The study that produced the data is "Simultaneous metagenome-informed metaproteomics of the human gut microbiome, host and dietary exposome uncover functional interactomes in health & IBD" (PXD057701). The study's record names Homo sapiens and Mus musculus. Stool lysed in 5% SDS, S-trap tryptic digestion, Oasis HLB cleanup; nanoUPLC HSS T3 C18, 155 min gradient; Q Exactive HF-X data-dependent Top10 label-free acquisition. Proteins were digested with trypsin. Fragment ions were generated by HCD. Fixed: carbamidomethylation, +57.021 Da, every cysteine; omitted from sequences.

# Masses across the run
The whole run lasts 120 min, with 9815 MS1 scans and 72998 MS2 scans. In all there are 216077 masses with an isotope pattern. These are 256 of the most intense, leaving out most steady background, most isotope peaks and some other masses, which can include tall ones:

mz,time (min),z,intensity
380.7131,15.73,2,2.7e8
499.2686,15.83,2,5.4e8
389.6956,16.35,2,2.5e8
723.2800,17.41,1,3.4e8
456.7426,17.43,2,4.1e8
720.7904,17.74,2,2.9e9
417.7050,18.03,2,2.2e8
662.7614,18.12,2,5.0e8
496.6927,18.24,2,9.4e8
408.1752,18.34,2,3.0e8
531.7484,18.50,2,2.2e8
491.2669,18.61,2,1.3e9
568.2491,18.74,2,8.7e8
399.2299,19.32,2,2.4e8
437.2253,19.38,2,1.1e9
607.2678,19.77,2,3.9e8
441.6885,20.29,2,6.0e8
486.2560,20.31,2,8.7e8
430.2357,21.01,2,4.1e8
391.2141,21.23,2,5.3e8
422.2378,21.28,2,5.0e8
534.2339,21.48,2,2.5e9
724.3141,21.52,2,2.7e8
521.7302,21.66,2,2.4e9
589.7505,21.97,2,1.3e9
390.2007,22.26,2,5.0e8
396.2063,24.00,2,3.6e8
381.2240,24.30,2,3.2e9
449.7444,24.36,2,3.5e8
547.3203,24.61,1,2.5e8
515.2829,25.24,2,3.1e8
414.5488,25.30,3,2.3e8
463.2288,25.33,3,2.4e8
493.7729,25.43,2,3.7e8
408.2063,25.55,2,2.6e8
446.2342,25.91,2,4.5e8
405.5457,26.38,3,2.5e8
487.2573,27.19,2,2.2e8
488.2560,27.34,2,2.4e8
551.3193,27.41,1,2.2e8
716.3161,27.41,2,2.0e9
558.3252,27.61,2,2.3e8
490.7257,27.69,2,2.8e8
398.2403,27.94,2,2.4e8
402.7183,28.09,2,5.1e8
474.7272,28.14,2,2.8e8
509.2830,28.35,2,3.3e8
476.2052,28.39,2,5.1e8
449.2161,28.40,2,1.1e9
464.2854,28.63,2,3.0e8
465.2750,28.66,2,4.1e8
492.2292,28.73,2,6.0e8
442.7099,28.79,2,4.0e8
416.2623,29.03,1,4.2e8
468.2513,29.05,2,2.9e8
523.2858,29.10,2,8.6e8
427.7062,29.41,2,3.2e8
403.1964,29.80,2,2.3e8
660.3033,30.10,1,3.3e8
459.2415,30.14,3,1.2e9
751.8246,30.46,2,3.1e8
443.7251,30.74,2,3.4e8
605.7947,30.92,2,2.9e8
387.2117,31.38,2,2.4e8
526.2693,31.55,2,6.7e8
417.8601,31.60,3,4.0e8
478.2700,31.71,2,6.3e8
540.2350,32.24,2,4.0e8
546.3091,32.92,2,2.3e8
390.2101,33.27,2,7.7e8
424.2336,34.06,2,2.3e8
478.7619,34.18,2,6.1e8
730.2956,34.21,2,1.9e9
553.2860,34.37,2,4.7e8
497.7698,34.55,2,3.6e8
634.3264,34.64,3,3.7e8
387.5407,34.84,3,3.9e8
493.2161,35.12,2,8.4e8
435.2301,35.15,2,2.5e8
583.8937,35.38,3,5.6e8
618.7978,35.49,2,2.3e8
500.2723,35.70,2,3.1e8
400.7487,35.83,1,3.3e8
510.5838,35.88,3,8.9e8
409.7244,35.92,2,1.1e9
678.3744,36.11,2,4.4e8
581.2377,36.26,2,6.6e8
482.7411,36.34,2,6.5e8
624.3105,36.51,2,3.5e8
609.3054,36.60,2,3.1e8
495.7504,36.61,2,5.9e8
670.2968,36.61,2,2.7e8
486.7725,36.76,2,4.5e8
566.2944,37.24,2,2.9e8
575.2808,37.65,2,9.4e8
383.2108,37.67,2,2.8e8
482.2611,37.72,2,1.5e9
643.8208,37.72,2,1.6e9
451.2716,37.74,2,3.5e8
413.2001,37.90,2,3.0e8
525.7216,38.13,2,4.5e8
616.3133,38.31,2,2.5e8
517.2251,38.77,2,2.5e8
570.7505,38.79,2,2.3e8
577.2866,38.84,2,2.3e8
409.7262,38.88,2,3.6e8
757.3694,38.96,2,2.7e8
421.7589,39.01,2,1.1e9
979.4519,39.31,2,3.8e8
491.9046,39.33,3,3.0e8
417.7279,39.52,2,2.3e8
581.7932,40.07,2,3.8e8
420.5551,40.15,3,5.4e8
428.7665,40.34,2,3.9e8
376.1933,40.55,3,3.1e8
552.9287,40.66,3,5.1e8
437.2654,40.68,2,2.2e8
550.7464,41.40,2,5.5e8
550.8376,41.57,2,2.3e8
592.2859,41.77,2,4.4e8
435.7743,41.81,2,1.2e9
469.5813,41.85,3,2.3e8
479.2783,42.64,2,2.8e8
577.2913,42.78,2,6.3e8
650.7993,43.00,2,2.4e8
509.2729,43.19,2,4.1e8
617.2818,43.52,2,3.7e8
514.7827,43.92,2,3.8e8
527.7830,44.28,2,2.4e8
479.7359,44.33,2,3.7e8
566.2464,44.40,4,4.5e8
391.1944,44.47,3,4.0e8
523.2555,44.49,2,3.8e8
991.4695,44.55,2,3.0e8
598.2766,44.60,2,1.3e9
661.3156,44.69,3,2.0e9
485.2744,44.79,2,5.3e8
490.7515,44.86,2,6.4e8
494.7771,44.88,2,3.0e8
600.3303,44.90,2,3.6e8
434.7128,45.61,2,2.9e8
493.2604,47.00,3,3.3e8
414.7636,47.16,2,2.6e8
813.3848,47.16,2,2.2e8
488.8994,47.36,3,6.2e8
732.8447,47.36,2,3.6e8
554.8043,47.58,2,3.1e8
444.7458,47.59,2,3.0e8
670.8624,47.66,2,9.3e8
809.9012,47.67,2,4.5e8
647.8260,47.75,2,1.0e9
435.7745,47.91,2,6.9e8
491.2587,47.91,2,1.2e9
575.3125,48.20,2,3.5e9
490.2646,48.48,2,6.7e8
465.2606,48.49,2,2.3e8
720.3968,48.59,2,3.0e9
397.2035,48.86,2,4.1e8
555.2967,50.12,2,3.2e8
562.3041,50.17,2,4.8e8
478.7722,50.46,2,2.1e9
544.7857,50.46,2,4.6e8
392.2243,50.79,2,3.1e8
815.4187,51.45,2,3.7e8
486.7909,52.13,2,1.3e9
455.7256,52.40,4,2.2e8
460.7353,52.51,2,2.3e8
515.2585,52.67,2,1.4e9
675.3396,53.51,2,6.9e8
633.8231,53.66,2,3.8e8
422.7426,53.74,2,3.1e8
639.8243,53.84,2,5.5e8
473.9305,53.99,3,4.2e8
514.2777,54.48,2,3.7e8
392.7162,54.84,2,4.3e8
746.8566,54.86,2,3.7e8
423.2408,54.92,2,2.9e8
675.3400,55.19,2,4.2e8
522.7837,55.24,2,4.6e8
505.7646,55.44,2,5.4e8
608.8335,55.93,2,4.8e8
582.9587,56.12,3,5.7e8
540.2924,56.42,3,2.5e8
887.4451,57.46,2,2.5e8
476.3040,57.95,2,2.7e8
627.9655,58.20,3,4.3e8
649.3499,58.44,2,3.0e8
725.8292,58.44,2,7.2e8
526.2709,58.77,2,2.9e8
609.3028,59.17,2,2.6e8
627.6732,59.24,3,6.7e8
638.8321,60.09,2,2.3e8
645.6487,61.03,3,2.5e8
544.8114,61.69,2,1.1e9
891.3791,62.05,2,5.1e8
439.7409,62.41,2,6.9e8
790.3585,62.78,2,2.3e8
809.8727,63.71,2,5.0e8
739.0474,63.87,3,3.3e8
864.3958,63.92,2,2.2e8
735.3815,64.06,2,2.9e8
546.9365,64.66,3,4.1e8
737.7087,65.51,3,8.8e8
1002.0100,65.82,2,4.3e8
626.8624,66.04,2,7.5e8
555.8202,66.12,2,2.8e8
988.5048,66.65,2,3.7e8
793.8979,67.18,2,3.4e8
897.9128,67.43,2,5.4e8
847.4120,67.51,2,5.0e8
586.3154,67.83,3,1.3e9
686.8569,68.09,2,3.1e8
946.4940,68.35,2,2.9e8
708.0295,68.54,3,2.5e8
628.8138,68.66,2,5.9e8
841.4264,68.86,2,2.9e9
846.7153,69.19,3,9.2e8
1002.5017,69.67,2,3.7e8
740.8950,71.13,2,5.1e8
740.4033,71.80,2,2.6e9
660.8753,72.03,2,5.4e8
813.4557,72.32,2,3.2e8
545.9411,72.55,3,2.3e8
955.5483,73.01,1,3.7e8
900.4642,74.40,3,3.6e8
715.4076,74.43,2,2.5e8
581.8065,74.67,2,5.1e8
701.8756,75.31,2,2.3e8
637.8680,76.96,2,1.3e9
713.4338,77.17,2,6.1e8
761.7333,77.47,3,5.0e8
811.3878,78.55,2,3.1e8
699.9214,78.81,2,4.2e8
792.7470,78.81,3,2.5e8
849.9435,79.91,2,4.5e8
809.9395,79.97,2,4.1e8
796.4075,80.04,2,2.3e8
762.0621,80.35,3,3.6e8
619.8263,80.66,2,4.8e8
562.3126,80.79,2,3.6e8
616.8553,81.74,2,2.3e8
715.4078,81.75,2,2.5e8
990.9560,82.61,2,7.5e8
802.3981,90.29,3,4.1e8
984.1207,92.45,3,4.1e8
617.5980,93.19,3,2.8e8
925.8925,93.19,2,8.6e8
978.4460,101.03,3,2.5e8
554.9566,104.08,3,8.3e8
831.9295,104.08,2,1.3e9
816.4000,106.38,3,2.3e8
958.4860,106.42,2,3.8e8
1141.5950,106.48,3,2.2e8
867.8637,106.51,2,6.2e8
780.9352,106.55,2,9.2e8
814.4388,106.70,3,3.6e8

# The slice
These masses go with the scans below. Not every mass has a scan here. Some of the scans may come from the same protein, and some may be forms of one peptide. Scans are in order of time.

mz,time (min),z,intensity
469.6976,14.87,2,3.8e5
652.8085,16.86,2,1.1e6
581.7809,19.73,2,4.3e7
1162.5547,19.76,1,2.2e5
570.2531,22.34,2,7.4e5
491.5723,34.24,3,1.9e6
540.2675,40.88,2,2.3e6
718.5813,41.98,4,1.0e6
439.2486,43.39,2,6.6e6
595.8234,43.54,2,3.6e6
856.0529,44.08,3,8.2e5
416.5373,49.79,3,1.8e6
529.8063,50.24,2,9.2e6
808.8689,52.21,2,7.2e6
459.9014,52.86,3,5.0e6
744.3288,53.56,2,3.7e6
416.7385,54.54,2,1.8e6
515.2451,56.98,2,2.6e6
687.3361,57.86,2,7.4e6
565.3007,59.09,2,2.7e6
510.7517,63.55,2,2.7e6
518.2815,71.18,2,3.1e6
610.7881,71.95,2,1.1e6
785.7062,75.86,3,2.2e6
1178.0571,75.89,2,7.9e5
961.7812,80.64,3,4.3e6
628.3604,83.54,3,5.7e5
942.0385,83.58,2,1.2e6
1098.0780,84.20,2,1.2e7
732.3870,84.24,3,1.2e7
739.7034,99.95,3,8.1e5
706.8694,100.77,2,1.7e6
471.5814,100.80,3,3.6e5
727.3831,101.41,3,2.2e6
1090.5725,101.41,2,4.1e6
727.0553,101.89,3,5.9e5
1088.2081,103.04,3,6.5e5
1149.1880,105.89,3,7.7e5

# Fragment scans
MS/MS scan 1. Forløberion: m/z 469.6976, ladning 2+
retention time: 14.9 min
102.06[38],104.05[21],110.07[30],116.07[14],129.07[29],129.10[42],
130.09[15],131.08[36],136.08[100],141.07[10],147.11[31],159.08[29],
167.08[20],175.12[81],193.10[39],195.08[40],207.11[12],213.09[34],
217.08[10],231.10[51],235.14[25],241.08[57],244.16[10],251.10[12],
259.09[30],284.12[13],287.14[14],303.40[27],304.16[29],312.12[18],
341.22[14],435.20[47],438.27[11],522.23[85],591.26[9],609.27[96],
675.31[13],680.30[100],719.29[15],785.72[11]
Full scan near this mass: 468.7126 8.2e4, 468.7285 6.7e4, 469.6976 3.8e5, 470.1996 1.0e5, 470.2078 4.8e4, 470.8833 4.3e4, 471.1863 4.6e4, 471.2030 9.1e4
Identified fragments:
- y1 +R, 175.12
- y2 +E, 304.16
- y3 +M, 435.20
- y4 +S, 522.23
- y5 +S, 609.27
- y6 +A, 680.30
- b2 +EE, 259.09
- y2-17, 287.14
- y5-18, 591.26
- b2-18, 241.08
- b3-18, 312.12
- a1, 102.06
- a2, 231.10
- internal-AS-28, 131.08
- internal-AS-18, 141.07
- internal-AS, 159.08
- imm(M), 104.05
Assignment: EEASSMER, probability 0.99
Source protein: Major urinary protein 20 (Mup20, Q5FW60, Mus musculus)

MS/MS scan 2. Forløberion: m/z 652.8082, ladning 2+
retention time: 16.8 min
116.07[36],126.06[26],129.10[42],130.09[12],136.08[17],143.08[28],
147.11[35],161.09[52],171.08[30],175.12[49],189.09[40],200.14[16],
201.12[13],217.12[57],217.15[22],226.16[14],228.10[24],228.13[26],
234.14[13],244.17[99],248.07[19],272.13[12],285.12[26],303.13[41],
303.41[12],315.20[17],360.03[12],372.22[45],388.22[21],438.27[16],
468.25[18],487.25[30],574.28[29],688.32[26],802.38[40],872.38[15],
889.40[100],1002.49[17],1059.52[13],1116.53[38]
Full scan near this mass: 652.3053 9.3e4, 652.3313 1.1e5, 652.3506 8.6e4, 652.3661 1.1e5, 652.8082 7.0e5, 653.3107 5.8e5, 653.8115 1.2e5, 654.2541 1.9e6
Identified fragments:
- y1 +K, 147.11
- y2 +S, 234.14
- y6, 889.40
- y7 +I, 1002.49
- y8 +N, 1116.53
- b2 +ST, 189.09
- b3 +N, 303.13
- y1-18, 129.10
- y1-17, 130.09
- y2-17, 217.12
- y6-17, 872.38
- b2-18, 171.08
- b3-18, 285.12
- a2, 161.09
Assignment: STNIM(+15.99)AS(+203.08)FSK, probability 0.55
Source protein: Potassium-transporting ATPase alpha chain 2 (Atp12a, Q9Z1W8, Mus musculus), if the peptide is right

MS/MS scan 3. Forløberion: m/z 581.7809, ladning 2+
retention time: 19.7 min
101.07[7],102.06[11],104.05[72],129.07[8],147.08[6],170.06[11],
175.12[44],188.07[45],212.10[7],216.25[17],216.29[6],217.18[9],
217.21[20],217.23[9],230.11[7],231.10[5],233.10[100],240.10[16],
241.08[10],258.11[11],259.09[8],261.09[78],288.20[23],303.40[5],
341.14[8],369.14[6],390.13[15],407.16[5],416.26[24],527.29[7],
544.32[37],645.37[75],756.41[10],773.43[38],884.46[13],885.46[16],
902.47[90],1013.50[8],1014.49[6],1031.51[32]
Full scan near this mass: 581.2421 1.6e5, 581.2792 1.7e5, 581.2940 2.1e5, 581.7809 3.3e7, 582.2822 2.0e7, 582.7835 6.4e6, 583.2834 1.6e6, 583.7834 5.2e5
Identified fragments:
- y1 +R, 175.12
- y2 +I, 288.20
- y3 +Q, 416.26
- y4 +Q, 544.32
- y5 +T, 645.37
- y6 +Q, 773.43
- y7 +E, 902.47
- y8 +E, 1031.51
- b2 +ME, 261.09
- b3 +E, 390.13
- y4-17, 527.29
- y6-17, 756.41
- y7-18, 884.46
- y8-18, 1013.50
- y8-17, 1014.49
- a2, 233.10
- internal-QT-18, 212.10
- internal-QT, 230.11
- internal-EE-28, 231.10
- internal-EQ-18, 240.10
- internal-EE-18, 241.08
- internal-EQ, 258.11
- internal-EE, 259.09
- imm(Q), 101.07
- imm(E), 102.06
- imm(M), 104.05
Assignment: MEEQTQQIR, probability 0.99
Source protein: Apolipoprotein E (Apoe, P08226, Mus musculus)

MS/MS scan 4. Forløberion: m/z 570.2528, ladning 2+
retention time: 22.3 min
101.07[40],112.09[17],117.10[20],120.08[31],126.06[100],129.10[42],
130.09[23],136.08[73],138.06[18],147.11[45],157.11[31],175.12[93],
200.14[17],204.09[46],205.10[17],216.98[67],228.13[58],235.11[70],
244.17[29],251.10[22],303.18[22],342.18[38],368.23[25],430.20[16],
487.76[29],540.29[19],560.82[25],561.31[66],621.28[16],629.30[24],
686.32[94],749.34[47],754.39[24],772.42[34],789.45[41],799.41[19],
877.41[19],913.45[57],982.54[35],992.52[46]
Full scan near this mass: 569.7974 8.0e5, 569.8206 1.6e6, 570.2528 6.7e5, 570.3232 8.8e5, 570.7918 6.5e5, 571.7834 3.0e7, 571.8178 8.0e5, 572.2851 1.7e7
Identified fragments:
- y1 +R, 175.12
- y5, 621.28
- y7 +GA, 749.34
- y8 +Q, 877.41
- y1-18, 157.11
- y8-18(2+), 430.20
- a2, 235.11
- imm(Q), 101.07
- imm(R-17), 112.09
- imm(F), 120.08
Assignment: DFQGATEESR, probability 0.80
Source protein: Serpin B6 (Serpinb6, Q60854, Mus musculus), if the peptide is right

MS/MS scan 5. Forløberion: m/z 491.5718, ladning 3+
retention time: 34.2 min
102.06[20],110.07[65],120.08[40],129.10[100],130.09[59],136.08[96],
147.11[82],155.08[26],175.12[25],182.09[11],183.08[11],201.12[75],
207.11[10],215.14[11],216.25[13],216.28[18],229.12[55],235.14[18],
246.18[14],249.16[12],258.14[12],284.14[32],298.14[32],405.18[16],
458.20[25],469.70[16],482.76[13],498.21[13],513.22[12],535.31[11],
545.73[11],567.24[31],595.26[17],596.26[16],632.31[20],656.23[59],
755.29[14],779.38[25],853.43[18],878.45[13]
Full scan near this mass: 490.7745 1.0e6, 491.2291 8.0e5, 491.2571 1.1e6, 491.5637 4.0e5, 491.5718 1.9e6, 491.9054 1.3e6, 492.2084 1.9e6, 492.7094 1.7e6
Identified fragments:
- y1 +K, 147.11
- y2 +V, 246.18
- y5 +STT, 535.31
- y7 +DE, 779.38
- y8 +V, 878.45
- b4, 458.20
- b5 +H, 595.26
- b5(2+), 298.14
- b7(2+) +VD, 405.18
- b8(2+) +E, 469.70
- b9(2+) +S, 513.22
- y1-18, 129.10
- y1-17, 130.09
- b2-18, 182.09
- b2-17, 183.08
- imm(E), 102.06
- imm(H), 110.07
- imm(F), 120.08
Assignment: QAE(-18.01)FHVDESTTVK, probability 0.80
Source protein: Alpha-1-antitrypsin 1-5 (Serpina1e, Q00898, Mus musculus), if the peptide is right

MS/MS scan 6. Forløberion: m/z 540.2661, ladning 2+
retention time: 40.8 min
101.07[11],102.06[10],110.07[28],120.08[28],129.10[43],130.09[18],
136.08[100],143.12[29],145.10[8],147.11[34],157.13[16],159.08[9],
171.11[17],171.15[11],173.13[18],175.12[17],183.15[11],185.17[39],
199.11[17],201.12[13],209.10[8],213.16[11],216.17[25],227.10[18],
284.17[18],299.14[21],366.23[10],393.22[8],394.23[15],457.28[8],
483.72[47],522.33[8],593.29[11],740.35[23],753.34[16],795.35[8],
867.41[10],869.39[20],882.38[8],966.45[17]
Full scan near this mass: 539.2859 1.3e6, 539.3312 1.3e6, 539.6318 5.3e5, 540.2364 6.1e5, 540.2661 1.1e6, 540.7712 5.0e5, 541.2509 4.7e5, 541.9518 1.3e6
Identified fragments:
- y1 +K, 147.11
- y6, 740.35
- y7 +E, 869.39
- y8 +P, 966.45
- y8(2+), 483.72
- y1-18, 129.10
- y1-17, 130.09
- a2, 183.15
- imm(E), 102.06
- imm(F), 120.08
Assignment: LPEFTESEK, probability 0.99
Source protein: Lactase/phlorizin hydrolase (Lct, F8VPT3, Mus musculus)

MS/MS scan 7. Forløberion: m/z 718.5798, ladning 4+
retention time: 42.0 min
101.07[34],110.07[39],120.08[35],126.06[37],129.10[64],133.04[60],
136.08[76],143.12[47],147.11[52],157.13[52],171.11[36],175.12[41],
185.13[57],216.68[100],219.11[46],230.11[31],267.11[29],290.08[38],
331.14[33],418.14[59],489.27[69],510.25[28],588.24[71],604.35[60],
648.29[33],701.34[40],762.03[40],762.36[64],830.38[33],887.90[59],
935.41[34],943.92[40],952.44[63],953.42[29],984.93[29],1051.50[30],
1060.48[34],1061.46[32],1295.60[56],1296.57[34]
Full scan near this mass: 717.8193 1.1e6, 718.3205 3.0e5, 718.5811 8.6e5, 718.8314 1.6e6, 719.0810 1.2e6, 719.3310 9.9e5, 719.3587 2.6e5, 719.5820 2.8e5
Identified fragments:
- y1 +K, 147.11
- y9, 1061.46
- y11 +PH, 1295.60
- y11(2+), 648.29
- y15(2+), 830.38
- y16(2+) +N(+0.98), 887.90
- y17(2+) +E, 952.44
- y21(3+), 762.03
- b2 +VA, 171.11
- b3 +C, 331.14
- b5 +EQ, 588.24
- y1-18, 129.10
- y17-17(2+), 943.92
- b24-18(2+), 1296.57
- a2, 143.12
- internal-CE, 290.08
- internal-CEQ, 418.14
- internal-PPSVE, 510.25
- imm(Q), 101.07
- imm(H), 110.07
- imm(C(cam)), 133.04
- imm(Y), 136.08
- y21(3+) iso1, 762.36
Assignment: VACEQPPSVEN(+0.98)GVAHPHSEIYYSGDK, probability 0.90
Source protein: Coagulation factor XIII B chain (F13b, Q07968, Mus musculus)

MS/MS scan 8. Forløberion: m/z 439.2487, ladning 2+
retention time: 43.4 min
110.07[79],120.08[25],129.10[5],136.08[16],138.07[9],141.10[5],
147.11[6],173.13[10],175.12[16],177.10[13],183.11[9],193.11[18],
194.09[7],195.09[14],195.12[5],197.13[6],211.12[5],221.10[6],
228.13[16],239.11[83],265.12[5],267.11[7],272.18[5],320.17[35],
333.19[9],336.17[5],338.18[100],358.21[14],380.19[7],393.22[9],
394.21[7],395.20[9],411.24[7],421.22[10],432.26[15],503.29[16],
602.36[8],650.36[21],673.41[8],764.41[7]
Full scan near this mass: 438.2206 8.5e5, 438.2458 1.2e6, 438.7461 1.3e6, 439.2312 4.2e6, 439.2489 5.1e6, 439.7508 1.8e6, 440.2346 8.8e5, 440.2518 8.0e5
Identified fragments:
- y1 +R, 175.12
- y3 +AS, 333.19
- y4 +V, 432.26
- y5 +A, 503.29
- y6 +F, 650.36
- y7 +N, 764.41
- b2 +LN, 228.13
- imm(F), 120.08
Assignment: LNFAVASR, probability 0.98
Source protein: Protein disulfide-isomerase A3 (Pdia3, P27773, Mus musculus)

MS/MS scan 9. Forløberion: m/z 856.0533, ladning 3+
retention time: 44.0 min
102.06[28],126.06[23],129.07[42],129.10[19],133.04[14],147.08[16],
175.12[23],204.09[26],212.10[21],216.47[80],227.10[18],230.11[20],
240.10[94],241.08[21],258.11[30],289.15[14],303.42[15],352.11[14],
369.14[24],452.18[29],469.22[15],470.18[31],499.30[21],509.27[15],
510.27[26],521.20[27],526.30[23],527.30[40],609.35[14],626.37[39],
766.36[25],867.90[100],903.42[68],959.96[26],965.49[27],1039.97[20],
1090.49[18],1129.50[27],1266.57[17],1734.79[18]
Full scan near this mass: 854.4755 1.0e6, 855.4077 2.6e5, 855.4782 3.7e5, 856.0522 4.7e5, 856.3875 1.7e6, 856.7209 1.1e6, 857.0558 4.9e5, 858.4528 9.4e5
Identified fragments:
- y1 +R, 175.12
- y8, 1129.50
- y9 +H, 1266.57
- y13, 1734.79
- y13(2+), 867.90
- y14(2+) +A, 903.42
- y15(2+) +L, 959.96
- y16(2+) +C, 1039.97
- y17(2+) +T, 1090.49
- b2 +EQ, 258.11
- b2-18, 240.10
- b2-17, 241.08
- b3-18, 369.14
- b4-18, 470.18
- a1, 102.06
- a2, 230.11
- internal-PE, 227.10
- imm(C(cam)), 133.04
Assignment: EQETCLAPELEHGN(+203.08)YSTTQR, probability 0.25 or EQETCLAPELEHGNYS(+203.08)TTQR, probability 0.05
The peaks do not settle the modification site.
Source protein: Coagulation factor XIII B chain (F13b, Q07968, Mus musculus), if the peptide is right

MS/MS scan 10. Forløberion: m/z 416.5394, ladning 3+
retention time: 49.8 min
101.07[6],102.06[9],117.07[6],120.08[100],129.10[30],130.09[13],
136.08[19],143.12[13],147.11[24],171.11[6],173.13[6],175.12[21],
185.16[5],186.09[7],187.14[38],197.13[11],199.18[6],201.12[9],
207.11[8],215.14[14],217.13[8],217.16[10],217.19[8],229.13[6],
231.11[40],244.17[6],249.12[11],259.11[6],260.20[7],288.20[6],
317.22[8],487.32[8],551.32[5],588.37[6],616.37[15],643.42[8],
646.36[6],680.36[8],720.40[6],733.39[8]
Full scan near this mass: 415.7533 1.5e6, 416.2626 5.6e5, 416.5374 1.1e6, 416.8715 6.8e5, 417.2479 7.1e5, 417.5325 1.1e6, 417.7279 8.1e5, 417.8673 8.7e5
Identified fragments:
- y1 +K, 147.11
- y4 +EFK, 551.32
- y5 +E, 680.36
- y1-18, 129.10
- y1-17, 130.09
- imm(E), 102.06
- imm(F), 120.08
Assignment: AN(+0.98)SFFEEFKK, probability 0.40 or TFDTHFAPSPK, probability 0.15 or ANSFFEEFKK via the M+1 peak, probability 0.10
Source protein: Coagulation factor X (F10, O88947, Mus musculus), if the peptide is right

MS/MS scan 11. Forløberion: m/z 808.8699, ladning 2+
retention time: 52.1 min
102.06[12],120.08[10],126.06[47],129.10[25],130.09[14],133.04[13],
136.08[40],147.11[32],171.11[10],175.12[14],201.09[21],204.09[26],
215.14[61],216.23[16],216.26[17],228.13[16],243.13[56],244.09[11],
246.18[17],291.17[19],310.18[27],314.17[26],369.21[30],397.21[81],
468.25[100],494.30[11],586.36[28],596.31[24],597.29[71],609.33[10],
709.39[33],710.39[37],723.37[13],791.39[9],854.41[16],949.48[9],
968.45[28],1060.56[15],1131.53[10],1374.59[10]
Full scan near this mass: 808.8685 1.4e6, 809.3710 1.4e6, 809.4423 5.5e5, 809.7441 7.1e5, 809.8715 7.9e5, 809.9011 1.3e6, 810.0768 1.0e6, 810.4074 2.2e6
Identified fragments:
- y1 +K, 147.11
- y2 +Y, 310.18
- y4 +AL, 494.30
- y5 +D, 609.33
- y6 +N, 723.37
- y7 +M, 854.41
- y8 +N, 968.45
- y9 +Y, 1131.53
- y11 +EN, 1374.59
- b2 +LE, 243.13
- y1-18, 129.10
- y1-17, 130.09
- a2, 215.14
- imm(E), 102.06
- imm(Y), 136.08
Assignment: LEENYNMNDALYK, probability 0.99
Source protein: Serpin B6 (Serpinb6, Q60854, Mus musculus)

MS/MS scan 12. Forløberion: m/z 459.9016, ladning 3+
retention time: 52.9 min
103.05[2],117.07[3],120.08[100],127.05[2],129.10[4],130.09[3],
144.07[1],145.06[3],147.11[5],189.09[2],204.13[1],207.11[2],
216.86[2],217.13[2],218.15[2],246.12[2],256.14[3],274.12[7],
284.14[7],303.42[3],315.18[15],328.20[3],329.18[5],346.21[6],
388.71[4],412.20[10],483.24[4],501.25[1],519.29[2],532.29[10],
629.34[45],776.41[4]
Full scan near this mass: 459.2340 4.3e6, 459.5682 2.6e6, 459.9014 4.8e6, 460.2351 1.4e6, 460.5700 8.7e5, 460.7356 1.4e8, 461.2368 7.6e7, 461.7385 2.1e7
Identified fragments: no ion series assigned
Assignment: unassigned

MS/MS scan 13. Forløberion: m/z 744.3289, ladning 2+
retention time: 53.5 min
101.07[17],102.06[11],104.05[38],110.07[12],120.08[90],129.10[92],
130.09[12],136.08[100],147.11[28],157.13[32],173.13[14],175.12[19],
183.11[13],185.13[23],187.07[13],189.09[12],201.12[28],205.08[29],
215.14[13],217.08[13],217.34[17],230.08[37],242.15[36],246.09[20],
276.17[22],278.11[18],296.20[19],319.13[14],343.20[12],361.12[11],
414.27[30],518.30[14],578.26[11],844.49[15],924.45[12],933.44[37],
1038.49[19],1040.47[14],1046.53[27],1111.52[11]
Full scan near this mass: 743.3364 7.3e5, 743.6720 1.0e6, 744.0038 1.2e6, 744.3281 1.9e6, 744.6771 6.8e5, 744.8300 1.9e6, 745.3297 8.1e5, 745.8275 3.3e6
Identified fragments:
- y2 +DA, 205.08
- y3 +N, 319.13
- b2 +FK, 276.17
- b4 +LE, 518.30
- b7 +ENY, 924.45
- b8 +N, 1038.49
- y2-18, 187.07
- internal-MND, 361.12
- imm(E), 102.06
- imm(M), 104.05
- imm(F), 120.08
- imm(Y), 136.08
Assignment: FKLEENYNMNDA, probability 0.99
Source protein: Serpin B6 (Serpinb6, Q60854, Mus musculus)

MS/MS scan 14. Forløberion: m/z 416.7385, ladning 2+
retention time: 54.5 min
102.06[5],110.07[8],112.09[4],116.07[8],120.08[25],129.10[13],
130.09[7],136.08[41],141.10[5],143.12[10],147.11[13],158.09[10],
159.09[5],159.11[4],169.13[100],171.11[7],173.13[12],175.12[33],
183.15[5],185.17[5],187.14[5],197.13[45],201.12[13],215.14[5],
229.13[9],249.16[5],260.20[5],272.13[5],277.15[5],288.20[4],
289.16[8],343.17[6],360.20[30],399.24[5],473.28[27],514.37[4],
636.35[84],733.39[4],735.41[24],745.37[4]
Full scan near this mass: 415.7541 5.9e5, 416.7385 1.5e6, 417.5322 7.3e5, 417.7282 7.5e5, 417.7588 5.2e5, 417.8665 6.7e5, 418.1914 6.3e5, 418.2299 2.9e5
Identified fragments:
- y1 +R, 175.12
- y2 +N, 289.16
- y5 +YIA, 636.35
- b2 +VP, 197.13
- y1-17, 158.09
- y2-17, 272.13
- y3-17, 343.17
- a2, 169.13
- internal-YI-28, 249.16
- internal-YI, 277.15
- imm(R-17), 112.09
- imm(Y), 136.08
Assignment: VPYIANR, probability 0.40 or VYPIANR, probability 0.35
The order of two neighbouring residues is in doubt.

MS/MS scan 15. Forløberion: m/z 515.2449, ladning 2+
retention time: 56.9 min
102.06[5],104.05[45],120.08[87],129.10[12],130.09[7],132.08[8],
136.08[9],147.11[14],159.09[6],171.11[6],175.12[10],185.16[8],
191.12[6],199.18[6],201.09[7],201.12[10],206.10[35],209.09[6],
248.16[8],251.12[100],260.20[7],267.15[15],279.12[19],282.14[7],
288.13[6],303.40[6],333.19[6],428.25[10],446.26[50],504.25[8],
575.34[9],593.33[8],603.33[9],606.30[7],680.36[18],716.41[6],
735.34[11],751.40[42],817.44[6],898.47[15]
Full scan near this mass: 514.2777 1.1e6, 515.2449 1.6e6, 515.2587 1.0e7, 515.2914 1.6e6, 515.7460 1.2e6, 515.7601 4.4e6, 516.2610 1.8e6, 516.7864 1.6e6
Identified fragments:
- y1 +R, 175.12
- y3 +GT, 333.19
- y5 +SW, 606.30
- y6 +E, 735.34
- a2, 267.15
- imm(E), 102.06
- imm(F), 120.08
- imm(W), 159.09
Assignment: FFESWGTR, probability 0.95
Source protein: NPC1-like intracellular cholesterol transporter 1 (Npc1l1, Q6T3U4, Mus musculus)
Likely also present: MFASFPTTK, charge 2, m/z 515.26; its peaks: y1 147.11, y2 248.16, b2 279.12, y4 446.26, y5 593.33, y6 680.36, y7 751.40, y8 898.47

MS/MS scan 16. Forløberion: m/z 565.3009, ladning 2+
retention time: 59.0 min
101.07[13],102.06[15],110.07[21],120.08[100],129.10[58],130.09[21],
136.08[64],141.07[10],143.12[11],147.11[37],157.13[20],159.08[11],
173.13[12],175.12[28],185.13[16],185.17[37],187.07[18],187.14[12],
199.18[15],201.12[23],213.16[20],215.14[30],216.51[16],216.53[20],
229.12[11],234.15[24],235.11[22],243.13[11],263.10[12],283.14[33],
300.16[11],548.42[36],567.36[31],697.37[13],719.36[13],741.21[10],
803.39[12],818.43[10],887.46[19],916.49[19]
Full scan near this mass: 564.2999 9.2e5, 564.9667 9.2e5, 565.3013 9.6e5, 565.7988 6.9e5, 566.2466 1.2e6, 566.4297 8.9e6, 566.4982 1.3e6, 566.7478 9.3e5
Identified fragments: no ion series assigned
Assignment: none found

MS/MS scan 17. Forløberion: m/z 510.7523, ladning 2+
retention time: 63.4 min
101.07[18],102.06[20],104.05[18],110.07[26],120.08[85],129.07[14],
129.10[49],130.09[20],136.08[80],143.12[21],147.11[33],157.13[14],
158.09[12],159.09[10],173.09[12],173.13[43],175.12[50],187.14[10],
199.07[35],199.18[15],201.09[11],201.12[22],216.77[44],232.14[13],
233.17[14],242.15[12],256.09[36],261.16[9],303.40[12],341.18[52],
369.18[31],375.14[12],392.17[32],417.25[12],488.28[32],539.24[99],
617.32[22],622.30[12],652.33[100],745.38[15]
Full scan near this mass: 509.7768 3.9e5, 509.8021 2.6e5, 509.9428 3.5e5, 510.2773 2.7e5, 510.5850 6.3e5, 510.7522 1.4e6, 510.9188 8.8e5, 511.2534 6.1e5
Identified fragments:
- y1 +R, 175.12
- y2 +G, 232.14
- y3 +C, 392.17
- y4 +F, 539.24
- y5 +L, 652.33
- b2 +TN(-17.03), 199.07
- b3 +G, 256.09
- b4 +I, 369.18
- y1-17, 158.09
- y3-17, 375.14
- a4, 341.18
- internal-LF-28, 233.17
- internal-LF, 261.16
- imm(F), 120.08
Assignment: TN(-17.03)GILFCGR, probability 0.75
Source protein: Serpin B6 (Serpinb6, Q60854, Mus musculus), if the peptide is right

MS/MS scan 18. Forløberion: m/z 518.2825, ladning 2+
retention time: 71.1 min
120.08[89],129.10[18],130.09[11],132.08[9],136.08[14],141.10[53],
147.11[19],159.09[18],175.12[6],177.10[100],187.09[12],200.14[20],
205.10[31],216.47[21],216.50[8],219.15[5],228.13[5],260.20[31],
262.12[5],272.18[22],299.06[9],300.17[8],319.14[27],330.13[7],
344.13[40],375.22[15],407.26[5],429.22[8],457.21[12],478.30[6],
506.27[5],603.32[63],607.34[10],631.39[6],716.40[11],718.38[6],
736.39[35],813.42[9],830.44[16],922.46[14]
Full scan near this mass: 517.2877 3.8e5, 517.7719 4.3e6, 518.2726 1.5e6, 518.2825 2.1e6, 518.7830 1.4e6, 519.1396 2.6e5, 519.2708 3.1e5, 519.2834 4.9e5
Identified fragments:
- y1 +K, 147.11
- y2 +L, 260.20
- y3 +F, 407.26
- y4 +A, 478.30
- y5 +E, 607.34
- y6 +E, 736.39
- y7 +W, 922.46
- b2 +LW, 300.17
- b3 +E, 429.22
- y1-18, 129.10
- y1-17, 130.09
- y6-18, 718.38
- a2, 272.18
- internal-EEA, 330.13
- imm(F), 120.08
- imm(W), 159.09
Assignment: LWEEAFLK, probability 0.99
Source protein: NPC1-like intracellular cholesterol transporter 1 (Npc1l1, Q6T3U4, Mus musculus)

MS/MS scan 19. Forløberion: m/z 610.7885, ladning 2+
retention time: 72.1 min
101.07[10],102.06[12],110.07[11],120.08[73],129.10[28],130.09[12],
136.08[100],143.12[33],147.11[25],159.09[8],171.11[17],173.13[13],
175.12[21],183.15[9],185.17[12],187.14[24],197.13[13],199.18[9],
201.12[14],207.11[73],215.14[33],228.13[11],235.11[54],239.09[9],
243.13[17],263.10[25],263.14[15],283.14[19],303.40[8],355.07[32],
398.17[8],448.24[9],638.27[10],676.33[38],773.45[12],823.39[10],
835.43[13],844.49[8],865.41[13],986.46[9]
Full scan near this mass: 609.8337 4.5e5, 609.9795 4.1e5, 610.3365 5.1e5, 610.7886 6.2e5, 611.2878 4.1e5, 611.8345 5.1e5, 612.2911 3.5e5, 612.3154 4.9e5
Identified fragments:
- y1 +K, 147.11
- y4 +SVD, 448.24
- y6 +PM, 676.33
- y8 +YF, 986.46
- b2 +SF, 235.11
- b3 +Y, 398.17
- y1-18, 129.10
- y1-17, 130.09
- a2, 207.11
- imm(F), 120.08
- imm(Y), 136.08
Assignment: SFYFPMSVDK, probability 0.99
Source protein: Coagulation factor XIII B chain (F13b, Q07968, Mus musculus)

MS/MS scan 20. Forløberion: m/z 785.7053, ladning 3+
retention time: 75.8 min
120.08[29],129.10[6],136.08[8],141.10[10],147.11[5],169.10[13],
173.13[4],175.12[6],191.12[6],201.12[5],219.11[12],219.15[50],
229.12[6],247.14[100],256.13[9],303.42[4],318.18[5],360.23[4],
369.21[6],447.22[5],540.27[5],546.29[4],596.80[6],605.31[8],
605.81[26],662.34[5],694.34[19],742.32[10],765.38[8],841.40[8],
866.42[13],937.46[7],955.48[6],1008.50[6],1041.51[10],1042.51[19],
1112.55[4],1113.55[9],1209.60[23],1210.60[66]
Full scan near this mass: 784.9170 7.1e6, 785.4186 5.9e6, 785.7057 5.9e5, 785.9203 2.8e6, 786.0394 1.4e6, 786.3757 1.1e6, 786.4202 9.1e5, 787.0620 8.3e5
Identified fragments:
- y1 +R, 175.12
- y6, 694.34
- y7 +A, 765.38
- y8 +T, 866.42
- y9 +A, 937.46
- y10 +A, 1008.50
- y11(2+) +A, 540.27
- b2 +AF, 219.11
- b3 +V, 318.18
- b4 +E, 447.22
- b5 +V, 546.29
- a2, 191.12
- imm(F), 120.08
Assignment: AFVEVNEEGTEAAAATAGMMTVR, probability 0.99
Source protein: Serpin B6 (Serpinb6, Q60854, Mus musculus)

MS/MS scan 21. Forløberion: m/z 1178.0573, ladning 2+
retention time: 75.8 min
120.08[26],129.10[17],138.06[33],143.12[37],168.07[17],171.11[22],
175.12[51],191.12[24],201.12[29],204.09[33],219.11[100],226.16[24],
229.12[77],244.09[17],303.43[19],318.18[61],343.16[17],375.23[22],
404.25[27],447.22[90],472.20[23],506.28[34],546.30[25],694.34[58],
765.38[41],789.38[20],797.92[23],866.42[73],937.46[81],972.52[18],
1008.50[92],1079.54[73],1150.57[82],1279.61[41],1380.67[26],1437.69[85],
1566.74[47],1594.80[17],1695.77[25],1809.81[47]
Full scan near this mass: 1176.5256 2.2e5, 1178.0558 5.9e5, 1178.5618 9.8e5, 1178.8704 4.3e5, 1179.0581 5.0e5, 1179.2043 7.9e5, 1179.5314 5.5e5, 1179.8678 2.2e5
Same neutral mass as scan 20, at another charge and at about the same time. Recurring here: scan 20's b4, b5, y1, y6, y7, y8, y9 and y10.
Identified fragments:
- y1 +R, 175.12
- y3 +TV, 375.23
- y4 +M, 506.28
- y6 +GM, 694.34
- y7 +A, 765.38
- y8 +T, 866.42
- y9 +A, 937.46
- y10 +A, 1008.50
- y11 +A, 1079.54
- y12 +A, 1150.57
- y13 +E, 1279.61
- y14 +T, 1380.67
- y15 +G, 1437.69
- y16 +E, 1566.74
- y17 +E, 1695.77
- y18 +N, 1809.81
- b2 +AF, 219.11
- b3 +V, 318.18
- b4 +E, 447.22
- b5 +V, 546.30
- b7 +NE, 789.38
- a2, 191.12
- internal-TV, 201.12
- internal-VE, 229.12
- internal-NE, 244.09
- internal-EVN, 343.16
- internal-EVNE, 472.20
- imm(F), 120.08
Assignment: AFVEVNEEGTEAAAATAGMMTVR, probability 0.99
Source protein: Serpin B6 (Serpinb6, Q60854, Mus musculus)

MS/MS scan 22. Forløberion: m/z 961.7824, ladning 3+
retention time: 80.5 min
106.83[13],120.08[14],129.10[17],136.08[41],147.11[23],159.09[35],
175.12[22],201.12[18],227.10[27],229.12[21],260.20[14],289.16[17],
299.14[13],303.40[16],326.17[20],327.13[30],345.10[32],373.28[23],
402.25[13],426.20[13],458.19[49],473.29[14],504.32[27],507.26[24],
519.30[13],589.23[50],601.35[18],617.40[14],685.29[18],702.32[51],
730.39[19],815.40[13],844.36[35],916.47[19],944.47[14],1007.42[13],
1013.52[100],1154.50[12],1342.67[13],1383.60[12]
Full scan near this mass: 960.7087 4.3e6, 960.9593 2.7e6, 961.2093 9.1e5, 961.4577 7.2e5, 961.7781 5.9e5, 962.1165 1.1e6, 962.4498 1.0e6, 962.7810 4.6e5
Identified fragments:
- y1 +R, 175.12
- y2 +N, 289.16
- y3 +L, 402.25
- y4 +A, 473.29
- y5 +Q, 601.35
- y6 +E, 730.39
- y7 +W, 916.47
- y8 +P, 1013.52
- y8(2+), 507.26
- y11 +SNQ, 1342.67
- internal-PEV, 326.17
- imm(W), 159.09
Assignment: EGEPEVTDQLEWQSNQPWEQALNR, probability 0.90
Source protein: Apolipoprotein E (Apoe, P08226, Mus musculus)

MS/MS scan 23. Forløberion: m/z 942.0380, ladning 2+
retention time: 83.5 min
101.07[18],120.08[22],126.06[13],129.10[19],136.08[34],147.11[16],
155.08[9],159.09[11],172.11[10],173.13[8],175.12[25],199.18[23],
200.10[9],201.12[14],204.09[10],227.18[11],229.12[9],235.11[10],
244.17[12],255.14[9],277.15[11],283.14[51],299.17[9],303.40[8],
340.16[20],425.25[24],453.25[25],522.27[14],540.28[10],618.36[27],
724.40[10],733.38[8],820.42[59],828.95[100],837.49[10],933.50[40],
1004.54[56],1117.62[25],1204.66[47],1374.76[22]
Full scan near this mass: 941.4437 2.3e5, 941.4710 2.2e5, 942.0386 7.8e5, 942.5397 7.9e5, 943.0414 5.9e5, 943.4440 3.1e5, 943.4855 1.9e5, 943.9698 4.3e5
Identified fragments:
- y1 +R, 175.12
- y6, 618.36
- y7 +D, 733.38
- y8 +S, 820.42
- y9 +I, 933.50
- y10 +A, 1004.54
- y11 +L, 1117.62
- y12 +S, 1204.66
- y14 +GL, 1374.76
- y17(2+) +PGQ, 828.95
- b2 +LL, 227.18
- a2, 199.18
- internal-PG, 155.08
- internal-LS-28, 173.13
- internal-LS, 201.12
- internal-PGQ, 283.14
- internal-QGL, 299.17
- internal-PGQG, 340.16
- internal-PGQGL, 453.25
- internal-PGQGLS, 540.28
- imm(Q), 101.07
Assignment: LLPGQGLSLAISDSSIGVR, probability 0.99
Source protein: Lipopolysaccharide-binding protein (Lbp, Q61805, Mus musculus)

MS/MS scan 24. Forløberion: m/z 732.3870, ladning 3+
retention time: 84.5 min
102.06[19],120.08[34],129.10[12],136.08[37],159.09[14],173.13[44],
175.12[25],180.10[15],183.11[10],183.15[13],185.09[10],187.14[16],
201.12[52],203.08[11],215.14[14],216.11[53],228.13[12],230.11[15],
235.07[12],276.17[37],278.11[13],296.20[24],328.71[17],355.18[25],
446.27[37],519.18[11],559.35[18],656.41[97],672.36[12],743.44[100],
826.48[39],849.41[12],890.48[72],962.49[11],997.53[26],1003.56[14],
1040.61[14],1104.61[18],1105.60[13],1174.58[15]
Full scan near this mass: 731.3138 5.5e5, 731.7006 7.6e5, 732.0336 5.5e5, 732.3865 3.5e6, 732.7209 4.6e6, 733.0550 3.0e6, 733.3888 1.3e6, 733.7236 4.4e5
Identified fragments:
- y1 +R, 175.12
- y2 +T, 276.17
- y4 +GI, 446.27
- y5 +L, 559.35
- y6 +P, 656.41
- y6(2+), 328.71
- y7 +S, 743.44
- y8 +M(+15.99), 890.48
- y9 +L, 1003.56
- y10 +T, 1104.61
- b2 +LS, 201.12
- b8, 849.41
- b9 +L, 962.49
- y8-64, 826.48
- y10-64, 1040.61
- b2-18, 183.11
- b3-18, 296.20
- b11-18, 1174.58
- a2, 173.13
- internal-SP, 185.09
- internal-TL-28, 187.14
- internal-TL, 215.14
- internal-NL, 228.13
- internal-M(+15.99)S, 235.07
- internal-NY, 278.11
- imm(E), 102.06
- imm(Y), 136.08
Assignment: LSISGNYNLETLM(+15.99)SPLGITR, probability 0.99
Source protein: Alpha-1-antitrypsin 1-5 (Serpina1e, Q00898, Mus musculus)

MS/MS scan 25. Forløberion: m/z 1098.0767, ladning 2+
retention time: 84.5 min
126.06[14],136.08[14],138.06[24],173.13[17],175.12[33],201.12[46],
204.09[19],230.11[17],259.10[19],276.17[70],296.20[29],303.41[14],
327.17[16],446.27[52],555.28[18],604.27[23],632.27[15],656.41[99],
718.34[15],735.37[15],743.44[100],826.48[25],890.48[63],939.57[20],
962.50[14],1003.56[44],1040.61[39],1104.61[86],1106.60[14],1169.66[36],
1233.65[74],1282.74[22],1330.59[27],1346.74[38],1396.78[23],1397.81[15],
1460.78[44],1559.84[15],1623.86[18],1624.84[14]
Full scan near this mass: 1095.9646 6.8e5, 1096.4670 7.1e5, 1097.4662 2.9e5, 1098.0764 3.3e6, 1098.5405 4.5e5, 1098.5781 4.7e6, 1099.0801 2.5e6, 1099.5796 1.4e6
Same neutral mass as scan 24, in a different charge state and at about the same time. Shared peaks include scan 24's y1, y2, y4, y6, y7, y8, y9 and y10.
Identified fragments:
- y1 +R, 175.12
- y2 +T, 276.17
- y4 +GI, 446.27
- y6 +PL, 656.41
- y7 +S, 743.44
- y8 +M(+15.99), 890.48
- y9 +L, 1003.56
- y10 +T, 1104.61
- y11 +E, 1233.65
- y12 +L, 1346.74
- y13 +N, 1460.78
- y14 +Y, 1623.86
- b2 +LS, 201.12
- b7, 735.37
- b9 +NL, 962.50
- y8-64, 826.48
- y9-64, 939.57
- y10-64, 1040.61
- y11-64, 1169.66
- y12-64, 1282.74
- y13-64, 1396.78
- y14-64, 1559.84
- b3-18, 296.20
- b6-17, 555.28
- b7-17, 718.34
- a2, 173.13
- internal-SGN, 259.10
- imm(Y), 136.08
Assignment: LSISGNYNLETLM(+15.99)SPLGITR, probability 0.99
Source protein: Alpha-1-antitrypsin 1-5 (Serpina1e, Q00898, Mus musculus)

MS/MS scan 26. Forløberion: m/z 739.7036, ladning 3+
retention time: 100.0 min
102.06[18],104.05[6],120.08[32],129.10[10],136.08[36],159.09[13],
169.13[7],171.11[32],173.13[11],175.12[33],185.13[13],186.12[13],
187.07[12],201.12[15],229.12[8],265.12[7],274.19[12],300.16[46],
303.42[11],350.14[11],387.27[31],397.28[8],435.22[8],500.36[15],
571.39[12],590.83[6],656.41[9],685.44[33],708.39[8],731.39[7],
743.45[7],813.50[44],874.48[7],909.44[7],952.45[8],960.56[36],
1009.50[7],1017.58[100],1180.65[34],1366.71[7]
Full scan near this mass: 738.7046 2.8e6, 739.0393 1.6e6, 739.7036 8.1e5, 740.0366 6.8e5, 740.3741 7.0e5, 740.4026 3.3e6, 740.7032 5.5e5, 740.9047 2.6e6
Identified fragments:
- y1 +R, 175.12
- y6, 656.41
- y7 +S, 743.45
- y8 +M, 874.48
- y17(2+), 952.45
- b2 +LS, 201.12
- y3-18(2+), 186.12
- a2, 173.13
- imm(M), 104.05
- imm(Y), 136.08
Assignment: LSISGNYNLETLMSPLGITR + a calcium ion in place of two protons (+37.947 Da) (site open), probability 0.40
Source protein: Alpha-1-antitrypsin 1-5 (Serpina1e, Q00898, Mus musculus), if the peptide is right

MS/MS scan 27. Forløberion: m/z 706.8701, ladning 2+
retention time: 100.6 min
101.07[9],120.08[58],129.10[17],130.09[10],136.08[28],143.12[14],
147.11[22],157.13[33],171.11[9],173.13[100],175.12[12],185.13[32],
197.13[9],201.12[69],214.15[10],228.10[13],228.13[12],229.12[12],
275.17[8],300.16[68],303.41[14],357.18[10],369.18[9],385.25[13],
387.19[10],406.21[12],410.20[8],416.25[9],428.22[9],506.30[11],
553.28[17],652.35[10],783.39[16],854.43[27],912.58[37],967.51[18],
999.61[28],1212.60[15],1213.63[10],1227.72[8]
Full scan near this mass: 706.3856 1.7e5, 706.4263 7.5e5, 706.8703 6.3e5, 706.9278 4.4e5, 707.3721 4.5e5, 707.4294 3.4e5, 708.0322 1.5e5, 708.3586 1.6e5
Identified fragments:
- y1 +K, 147.11
- y3 +GA, 275.17
- y4 +M, 406.21
- y5 +F, 553.28
- y6 +V, 652.35
- y7 +M, 783.39
- y8 +A, 854.43
- y9 +L, 967.51
- y12 +SSA, 1212.60
- b2 +SI, 201.12
- y1-18, 129.10
- y1-17, 130.09
- b4-18, 357.18
- b5-18, 428.22
- a2, 173.13
- internal-AL-28, 157.13
- internal-AL, 185.13
- imm(F), 120.08
Assignment: SISSALAMVFMGAK, probability 0.99
Source protein: Serpin B6 (Serpinb6, Q60854, Mus musculus) (or a close relative)

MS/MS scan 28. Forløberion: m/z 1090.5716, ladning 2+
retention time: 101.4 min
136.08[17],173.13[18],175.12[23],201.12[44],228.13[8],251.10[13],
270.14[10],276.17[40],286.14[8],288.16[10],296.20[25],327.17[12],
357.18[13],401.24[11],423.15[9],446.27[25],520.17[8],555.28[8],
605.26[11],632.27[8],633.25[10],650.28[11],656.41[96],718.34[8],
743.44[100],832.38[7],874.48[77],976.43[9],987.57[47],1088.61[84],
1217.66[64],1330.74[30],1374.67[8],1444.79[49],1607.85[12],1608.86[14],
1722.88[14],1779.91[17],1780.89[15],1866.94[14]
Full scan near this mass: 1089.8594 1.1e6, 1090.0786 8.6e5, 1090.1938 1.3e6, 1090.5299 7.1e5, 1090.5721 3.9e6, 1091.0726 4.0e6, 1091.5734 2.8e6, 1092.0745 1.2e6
Compared with scan 25, the neutral mass is about 15.01 Da lighter. Shared peaks include that scan's b2, y1, y2, y4, y6 and y7.
Identified fragments:
- y1 +R, 175.12
- y2 +T, 276.17
- y4 +GI, 446.27
- y6 +PL, 656.41
- y7 +S, 743.44
- y8 +M, 874.48
- y9 +L, 987.57
- y10 +T, 1088.61
- y11 +E, 1217.66
- y12 +L, 1330.74
- y13 +N, 1444.79
- y14 +Y, 1607.85
- y15 +N(+0.98), 1722.88
- y16 +G, 1779.91
- y17 +S, 1866.94
- b2 +LS, 201.12
- b4 +IS, 401.24
- b3-18, 296.20
- b6-18, 555.28
- b7-18, 718.34
- b8-18, 832.38
- a2, 173.13
- internal-NL, 228.13
- internal-SIS-18, 270.14
- internal-SIS, 288.16
- internal-NLE, 357.18
- internal-SGN(+0.98)Y, 423.15
- imm(Y), 136.08
- y14 iso1, 1608.86
Assignment: LSISGN(+0.98)YNLETLMSPLGITR, probability 0.99
Source protein: Alpha-1-antitrypsin 1-5 (Serpina1e, Q00898, Mus musculus)

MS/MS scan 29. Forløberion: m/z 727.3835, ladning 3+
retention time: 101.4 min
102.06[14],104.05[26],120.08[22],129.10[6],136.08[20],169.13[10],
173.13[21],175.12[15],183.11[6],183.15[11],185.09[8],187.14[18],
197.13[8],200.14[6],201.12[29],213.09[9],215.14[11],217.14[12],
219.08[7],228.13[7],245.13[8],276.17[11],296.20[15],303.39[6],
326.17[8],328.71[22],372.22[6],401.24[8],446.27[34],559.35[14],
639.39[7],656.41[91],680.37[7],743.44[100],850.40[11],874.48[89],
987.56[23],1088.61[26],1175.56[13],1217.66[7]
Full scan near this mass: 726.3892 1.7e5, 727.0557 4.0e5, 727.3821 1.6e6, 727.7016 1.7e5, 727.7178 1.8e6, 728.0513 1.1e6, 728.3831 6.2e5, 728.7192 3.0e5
Same neutral mass as scan 28, in a different charge state and at about the same time. A modification may sit on another residue here, which would move the fragments between the two sites. The peaks in common include scan 28's y2, y4, y6, y7, y8, y9, y10 and y11.
Identified fragments:
- y1 +R, 175.12
- y2 +T, 276.17
- y4 +GI, 446.27
- y5 +L, 559.35
- y6 +P, 656.41
- y6(2+), 328.71
- y7 +S, 743.44
- y7(2+), 372.22
- y8 +M, 874.48
- y9 +L, 987.56
- y10 +T, 1088.61
- y11 +E, 1217.66
- b2 +LS, 201.12
- b4 +IS, 401.24
- b8, 850.40
- y6-17, 639.39
- b2-18, 183.11
- b3-18, 296.20
- b11-18, 1175.56
- a2, 173.13
- internal-SP, 185.09
- internal-TL-28, 187.14
- internal-TL-18, 197.13
- internal-TL, 215.14
- internal-LM-28, 217.14
- internal-MS, 219.08
- internal-LM, 245.13
- imm(E), 102.06
- imm(M), 104.05
- imm(Y), 136.08
Assignment: LSISGNYN(+0.98)LETLMSPLGITR, probability 0.55 or LSISGN(+0.98)YNLETLMSPLGITR, probability 0.40
The peaks do not settle the modification site.
Source protein: Alpha-1-antitrypsin 1-5 (Serpina1e, Q00898, Mus musculus)

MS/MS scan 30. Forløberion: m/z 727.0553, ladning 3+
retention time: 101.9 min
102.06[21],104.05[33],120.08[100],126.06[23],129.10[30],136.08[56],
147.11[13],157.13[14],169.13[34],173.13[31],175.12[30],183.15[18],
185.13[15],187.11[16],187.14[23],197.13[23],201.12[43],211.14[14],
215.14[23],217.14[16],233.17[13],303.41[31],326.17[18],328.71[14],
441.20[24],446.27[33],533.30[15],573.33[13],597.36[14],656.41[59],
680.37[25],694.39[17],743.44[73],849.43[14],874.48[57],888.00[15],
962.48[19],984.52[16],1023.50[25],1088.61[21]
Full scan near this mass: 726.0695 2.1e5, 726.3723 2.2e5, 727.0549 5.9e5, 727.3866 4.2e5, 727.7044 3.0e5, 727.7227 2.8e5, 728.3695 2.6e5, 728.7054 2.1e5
Against scan 28, this peptide measures about 0.98 Da lighter. Shared peaks include scan 28's b2, y1, y4, y6, y7, y8 and y10.
Identified fragments:
- y1 +R, 175.12
- y4 +GIT, 446.27
- y6 +PL, 656.41
- y6(2+), 328.71
- y7 +S, 743.44
- y8 +M, 874.48
- y10 +TL, 1088.61
- b2 +LS, 201.12
- a2, 173.13
- internal-PL-28, 183.15
- internal-TL-28, 187.14
- internal-TL-18, 197.13
- internal-PL, 211.14
- internal-TL, 215.14
- imm(E), 102.06
- imm(M), 104.05
- imm(Y), 136.08
Assignment: LSISGNYNLETLMSPLGITR, probability 0.90
Source protein: Alpha-1-antitrypsin 1-5 (Serpina1e, Q00898, Mus musculus)

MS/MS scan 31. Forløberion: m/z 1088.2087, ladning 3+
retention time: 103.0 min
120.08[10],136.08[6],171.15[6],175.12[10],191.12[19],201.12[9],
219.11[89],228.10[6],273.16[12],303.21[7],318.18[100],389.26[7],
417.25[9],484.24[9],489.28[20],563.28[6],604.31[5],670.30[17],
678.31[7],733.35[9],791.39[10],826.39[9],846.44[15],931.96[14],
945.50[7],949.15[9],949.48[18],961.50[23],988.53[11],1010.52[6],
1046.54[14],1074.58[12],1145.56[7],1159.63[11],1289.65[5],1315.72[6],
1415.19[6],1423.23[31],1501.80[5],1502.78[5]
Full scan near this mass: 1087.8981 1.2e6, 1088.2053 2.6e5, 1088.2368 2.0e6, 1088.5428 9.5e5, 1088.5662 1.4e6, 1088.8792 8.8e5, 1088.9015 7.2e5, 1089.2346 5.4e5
Identified fragments:
- y5, 563.28
- y6 +D, 678.31
- y7 +L, 791.39
- y9 +GI, 961.50
- y10 +L, 1074.58
- b3-18, 228.10
- b7-17, 670.30
- imm(F), 120.08
Assignment: GTSAQELNEGLQDLDKNFEVLGILDNSSQK, probability 0.60
Source protein: Clarin-3 (Clrn3, Q8BHH8, Mus musculus), if the peptide is right

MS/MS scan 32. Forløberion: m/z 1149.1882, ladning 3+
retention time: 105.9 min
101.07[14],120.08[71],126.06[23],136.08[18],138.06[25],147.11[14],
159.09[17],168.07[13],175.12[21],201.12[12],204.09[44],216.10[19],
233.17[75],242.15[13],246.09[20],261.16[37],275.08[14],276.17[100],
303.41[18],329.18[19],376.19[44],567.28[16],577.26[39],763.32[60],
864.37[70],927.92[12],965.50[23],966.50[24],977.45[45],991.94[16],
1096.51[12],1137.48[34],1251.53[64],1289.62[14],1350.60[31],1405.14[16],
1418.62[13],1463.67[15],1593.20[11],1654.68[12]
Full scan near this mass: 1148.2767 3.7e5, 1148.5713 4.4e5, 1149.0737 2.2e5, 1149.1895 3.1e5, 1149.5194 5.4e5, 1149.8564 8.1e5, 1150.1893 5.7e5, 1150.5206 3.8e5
Identified fragments:
- y1 +R, 175.12
- y2 +T, 276.17
- y5 +GED, 577.26
- y7 +GE, 763.32
- y8 +T, 864.37
- y9 +L, 977.45
- y10 +C, 1137.48
- y11 +N, 1251.53
- y12 +V, 1350.60
- y13 +L, 1463.67
- y19(2+), 1096.51
- y23(2+), 1289.62
- y28(2+), 1593.20
- b2 +IF, 261.16
- b3 +D, 376.19
- b14, 1654.68
- b16(2+) +LS, 927.92
- b17(2+) +Q, 991.94
- a2, 233.17
- internal-LS, 201.12
- internal-SQ, 216.10
- internal-QL, 242.15
- internal-NC, 275.08
- internal-LSQ, 329.18
- imm(Q), 101.07
- imm(F), 120.08
Assignment: IFDFDDDGTLDREDLSQLVNCLTGEGEDTR, probability 0.99
Source protein: Calcium and integrin-binding protein 1 (Cib1, Q9Z0F4, Mus musculus)

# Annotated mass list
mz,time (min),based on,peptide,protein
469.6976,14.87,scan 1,EEASSMER,Mup20
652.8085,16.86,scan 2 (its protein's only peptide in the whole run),STNIM(+15.99)AS(+203.08)FSK (uncertain),"Atp12a, if the peptide is right (rests on one peptide)"
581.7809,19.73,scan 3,MEEQTQQIR,Apoe
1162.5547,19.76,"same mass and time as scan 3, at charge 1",MEEQTQQIR,Apoe
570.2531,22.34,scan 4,DFQGATEESR (uncertain),"Serpinb6, if the peptide is right"
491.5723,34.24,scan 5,QAE(-18.01)FHVDESTTVK (uncertain),"Serpina1e, if the peptide is right"
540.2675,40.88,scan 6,LPEFTESEK,Lct
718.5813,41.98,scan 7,VACEQPPSVEN(+0.98)GVAHPHSEIYYSGDK,F13b
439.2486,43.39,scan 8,LNFAVASR,Pdia3
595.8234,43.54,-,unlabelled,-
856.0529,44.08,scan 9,EQETCLAPELEHGN(+203.08)YSTTQR (only a guess),"F13b, if the peptide is right"
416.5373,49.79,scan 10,AN(+0.98)SFFEEFKK (only a guess),"F10, if the peptide is right"
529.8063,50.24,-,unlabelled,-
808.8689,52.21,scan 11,LEENYNMNDALYK,Serpinb6
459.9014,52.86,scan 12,unlabelled,-
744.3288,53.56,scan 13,FKLEENYNMNDA,Serpinb6
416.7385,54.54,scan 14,VPYIANR (only a guess),-
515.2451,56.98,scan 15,FFESWGTR,Npc1l1
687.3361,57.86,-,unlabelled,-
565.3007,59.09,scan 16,unlabelled,-
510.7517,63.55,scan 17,TN(-17.03)GILFCGR (uncertain),"Serpinb6, if the peptide is right"
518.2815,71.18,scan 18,LWEEAFLK,Npc1l1
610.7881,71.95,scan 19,SFYFPMSVDK,F13b
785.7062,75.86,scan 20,AFVEVNEEGTEAAAATAGMMTVR,Serpinb6
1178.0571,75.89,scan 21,AFVEVNEEGTEAAAATAGMMTVR,Serpinb6
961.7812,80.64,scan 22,EGEPEVTDQLEWQSNQPWEQALNR,Apoe
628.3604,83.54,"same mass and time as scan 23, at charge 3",LLPGQGLSLAISDSSIGVR,Lbp
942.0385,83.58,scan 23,LLPGQGLSLAISDSSIGVR,Lbp
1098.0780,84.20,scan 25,LSISGNYNLETLM(+15.99)SPLGITR,Serpina1e
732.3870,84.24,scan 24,LSISGNYNLETLM(+15.99)SPLGITR,Serpina1e
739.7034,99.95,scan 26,"LSISGNYNLETLMSPLGITR, carrying a calcium ion in place of two protons (+37.947 Da) at an undetermined site (only a guess)","Serpina1e, if the peptide is right"
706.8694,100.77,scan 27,SISSALAMVFMGAK,Serpinb6 (or a close relative)
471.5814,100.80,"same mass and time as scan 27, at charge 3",SISSALAMVFMGAK,Serpinb6 (or a close relative)
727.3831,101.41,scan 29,LSISGNYN(+0.98)LETLMSPLGITR (site uncertain),Serpina1e
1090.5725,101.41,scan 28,LSISGN(+0.98)YNLETLMSPLGITR,Serpina1e
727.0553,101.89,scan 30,LSISGNYNLETLMSPLGITR,Serpina1e
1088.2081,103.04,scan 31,GTSAQELNEGLQDLDKNFEVLGILDNSSQK (uncertain),"Clrn3, if the peptide is right"
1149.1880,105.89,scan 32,IFDFDDDGTLDREDLSQLVNCLTGEGEDTR,Cib1

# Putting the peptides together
- Scans 3 and 22: 2 peptides of Apolipoprotein E (Apoe, P08226, Mus musculus). These scans cover residues 19-42 and 253-261 of its 311 residues.
- Scans 7 and 19: 2 peptides of Coagulation factor XIII B chain (F13b, Q07968, Mus musculus). These scans cover residues 45-54 and 335-360 of its 669 residues. Scan 9 may belong here too.
- Scans 11, 13, 20, 21 and 27: 4 peptides of Serpin B6 (Serpinb6, Q60854, Mus musculus). These scans cover residues 33-46, 276-290 and 321-343 of its 378 residues. 1 of the peptides could also come from a close relative. Scans 4 and 17 may belong here too.
- Scans 15 and 18: 2 peptides of NPC1-like intracellular cholesterol transporter 1 (Npc1l1, Q6T3U4, Mus musculus). These scans cover residues 340-347 and 591-598 of its 1333 residues.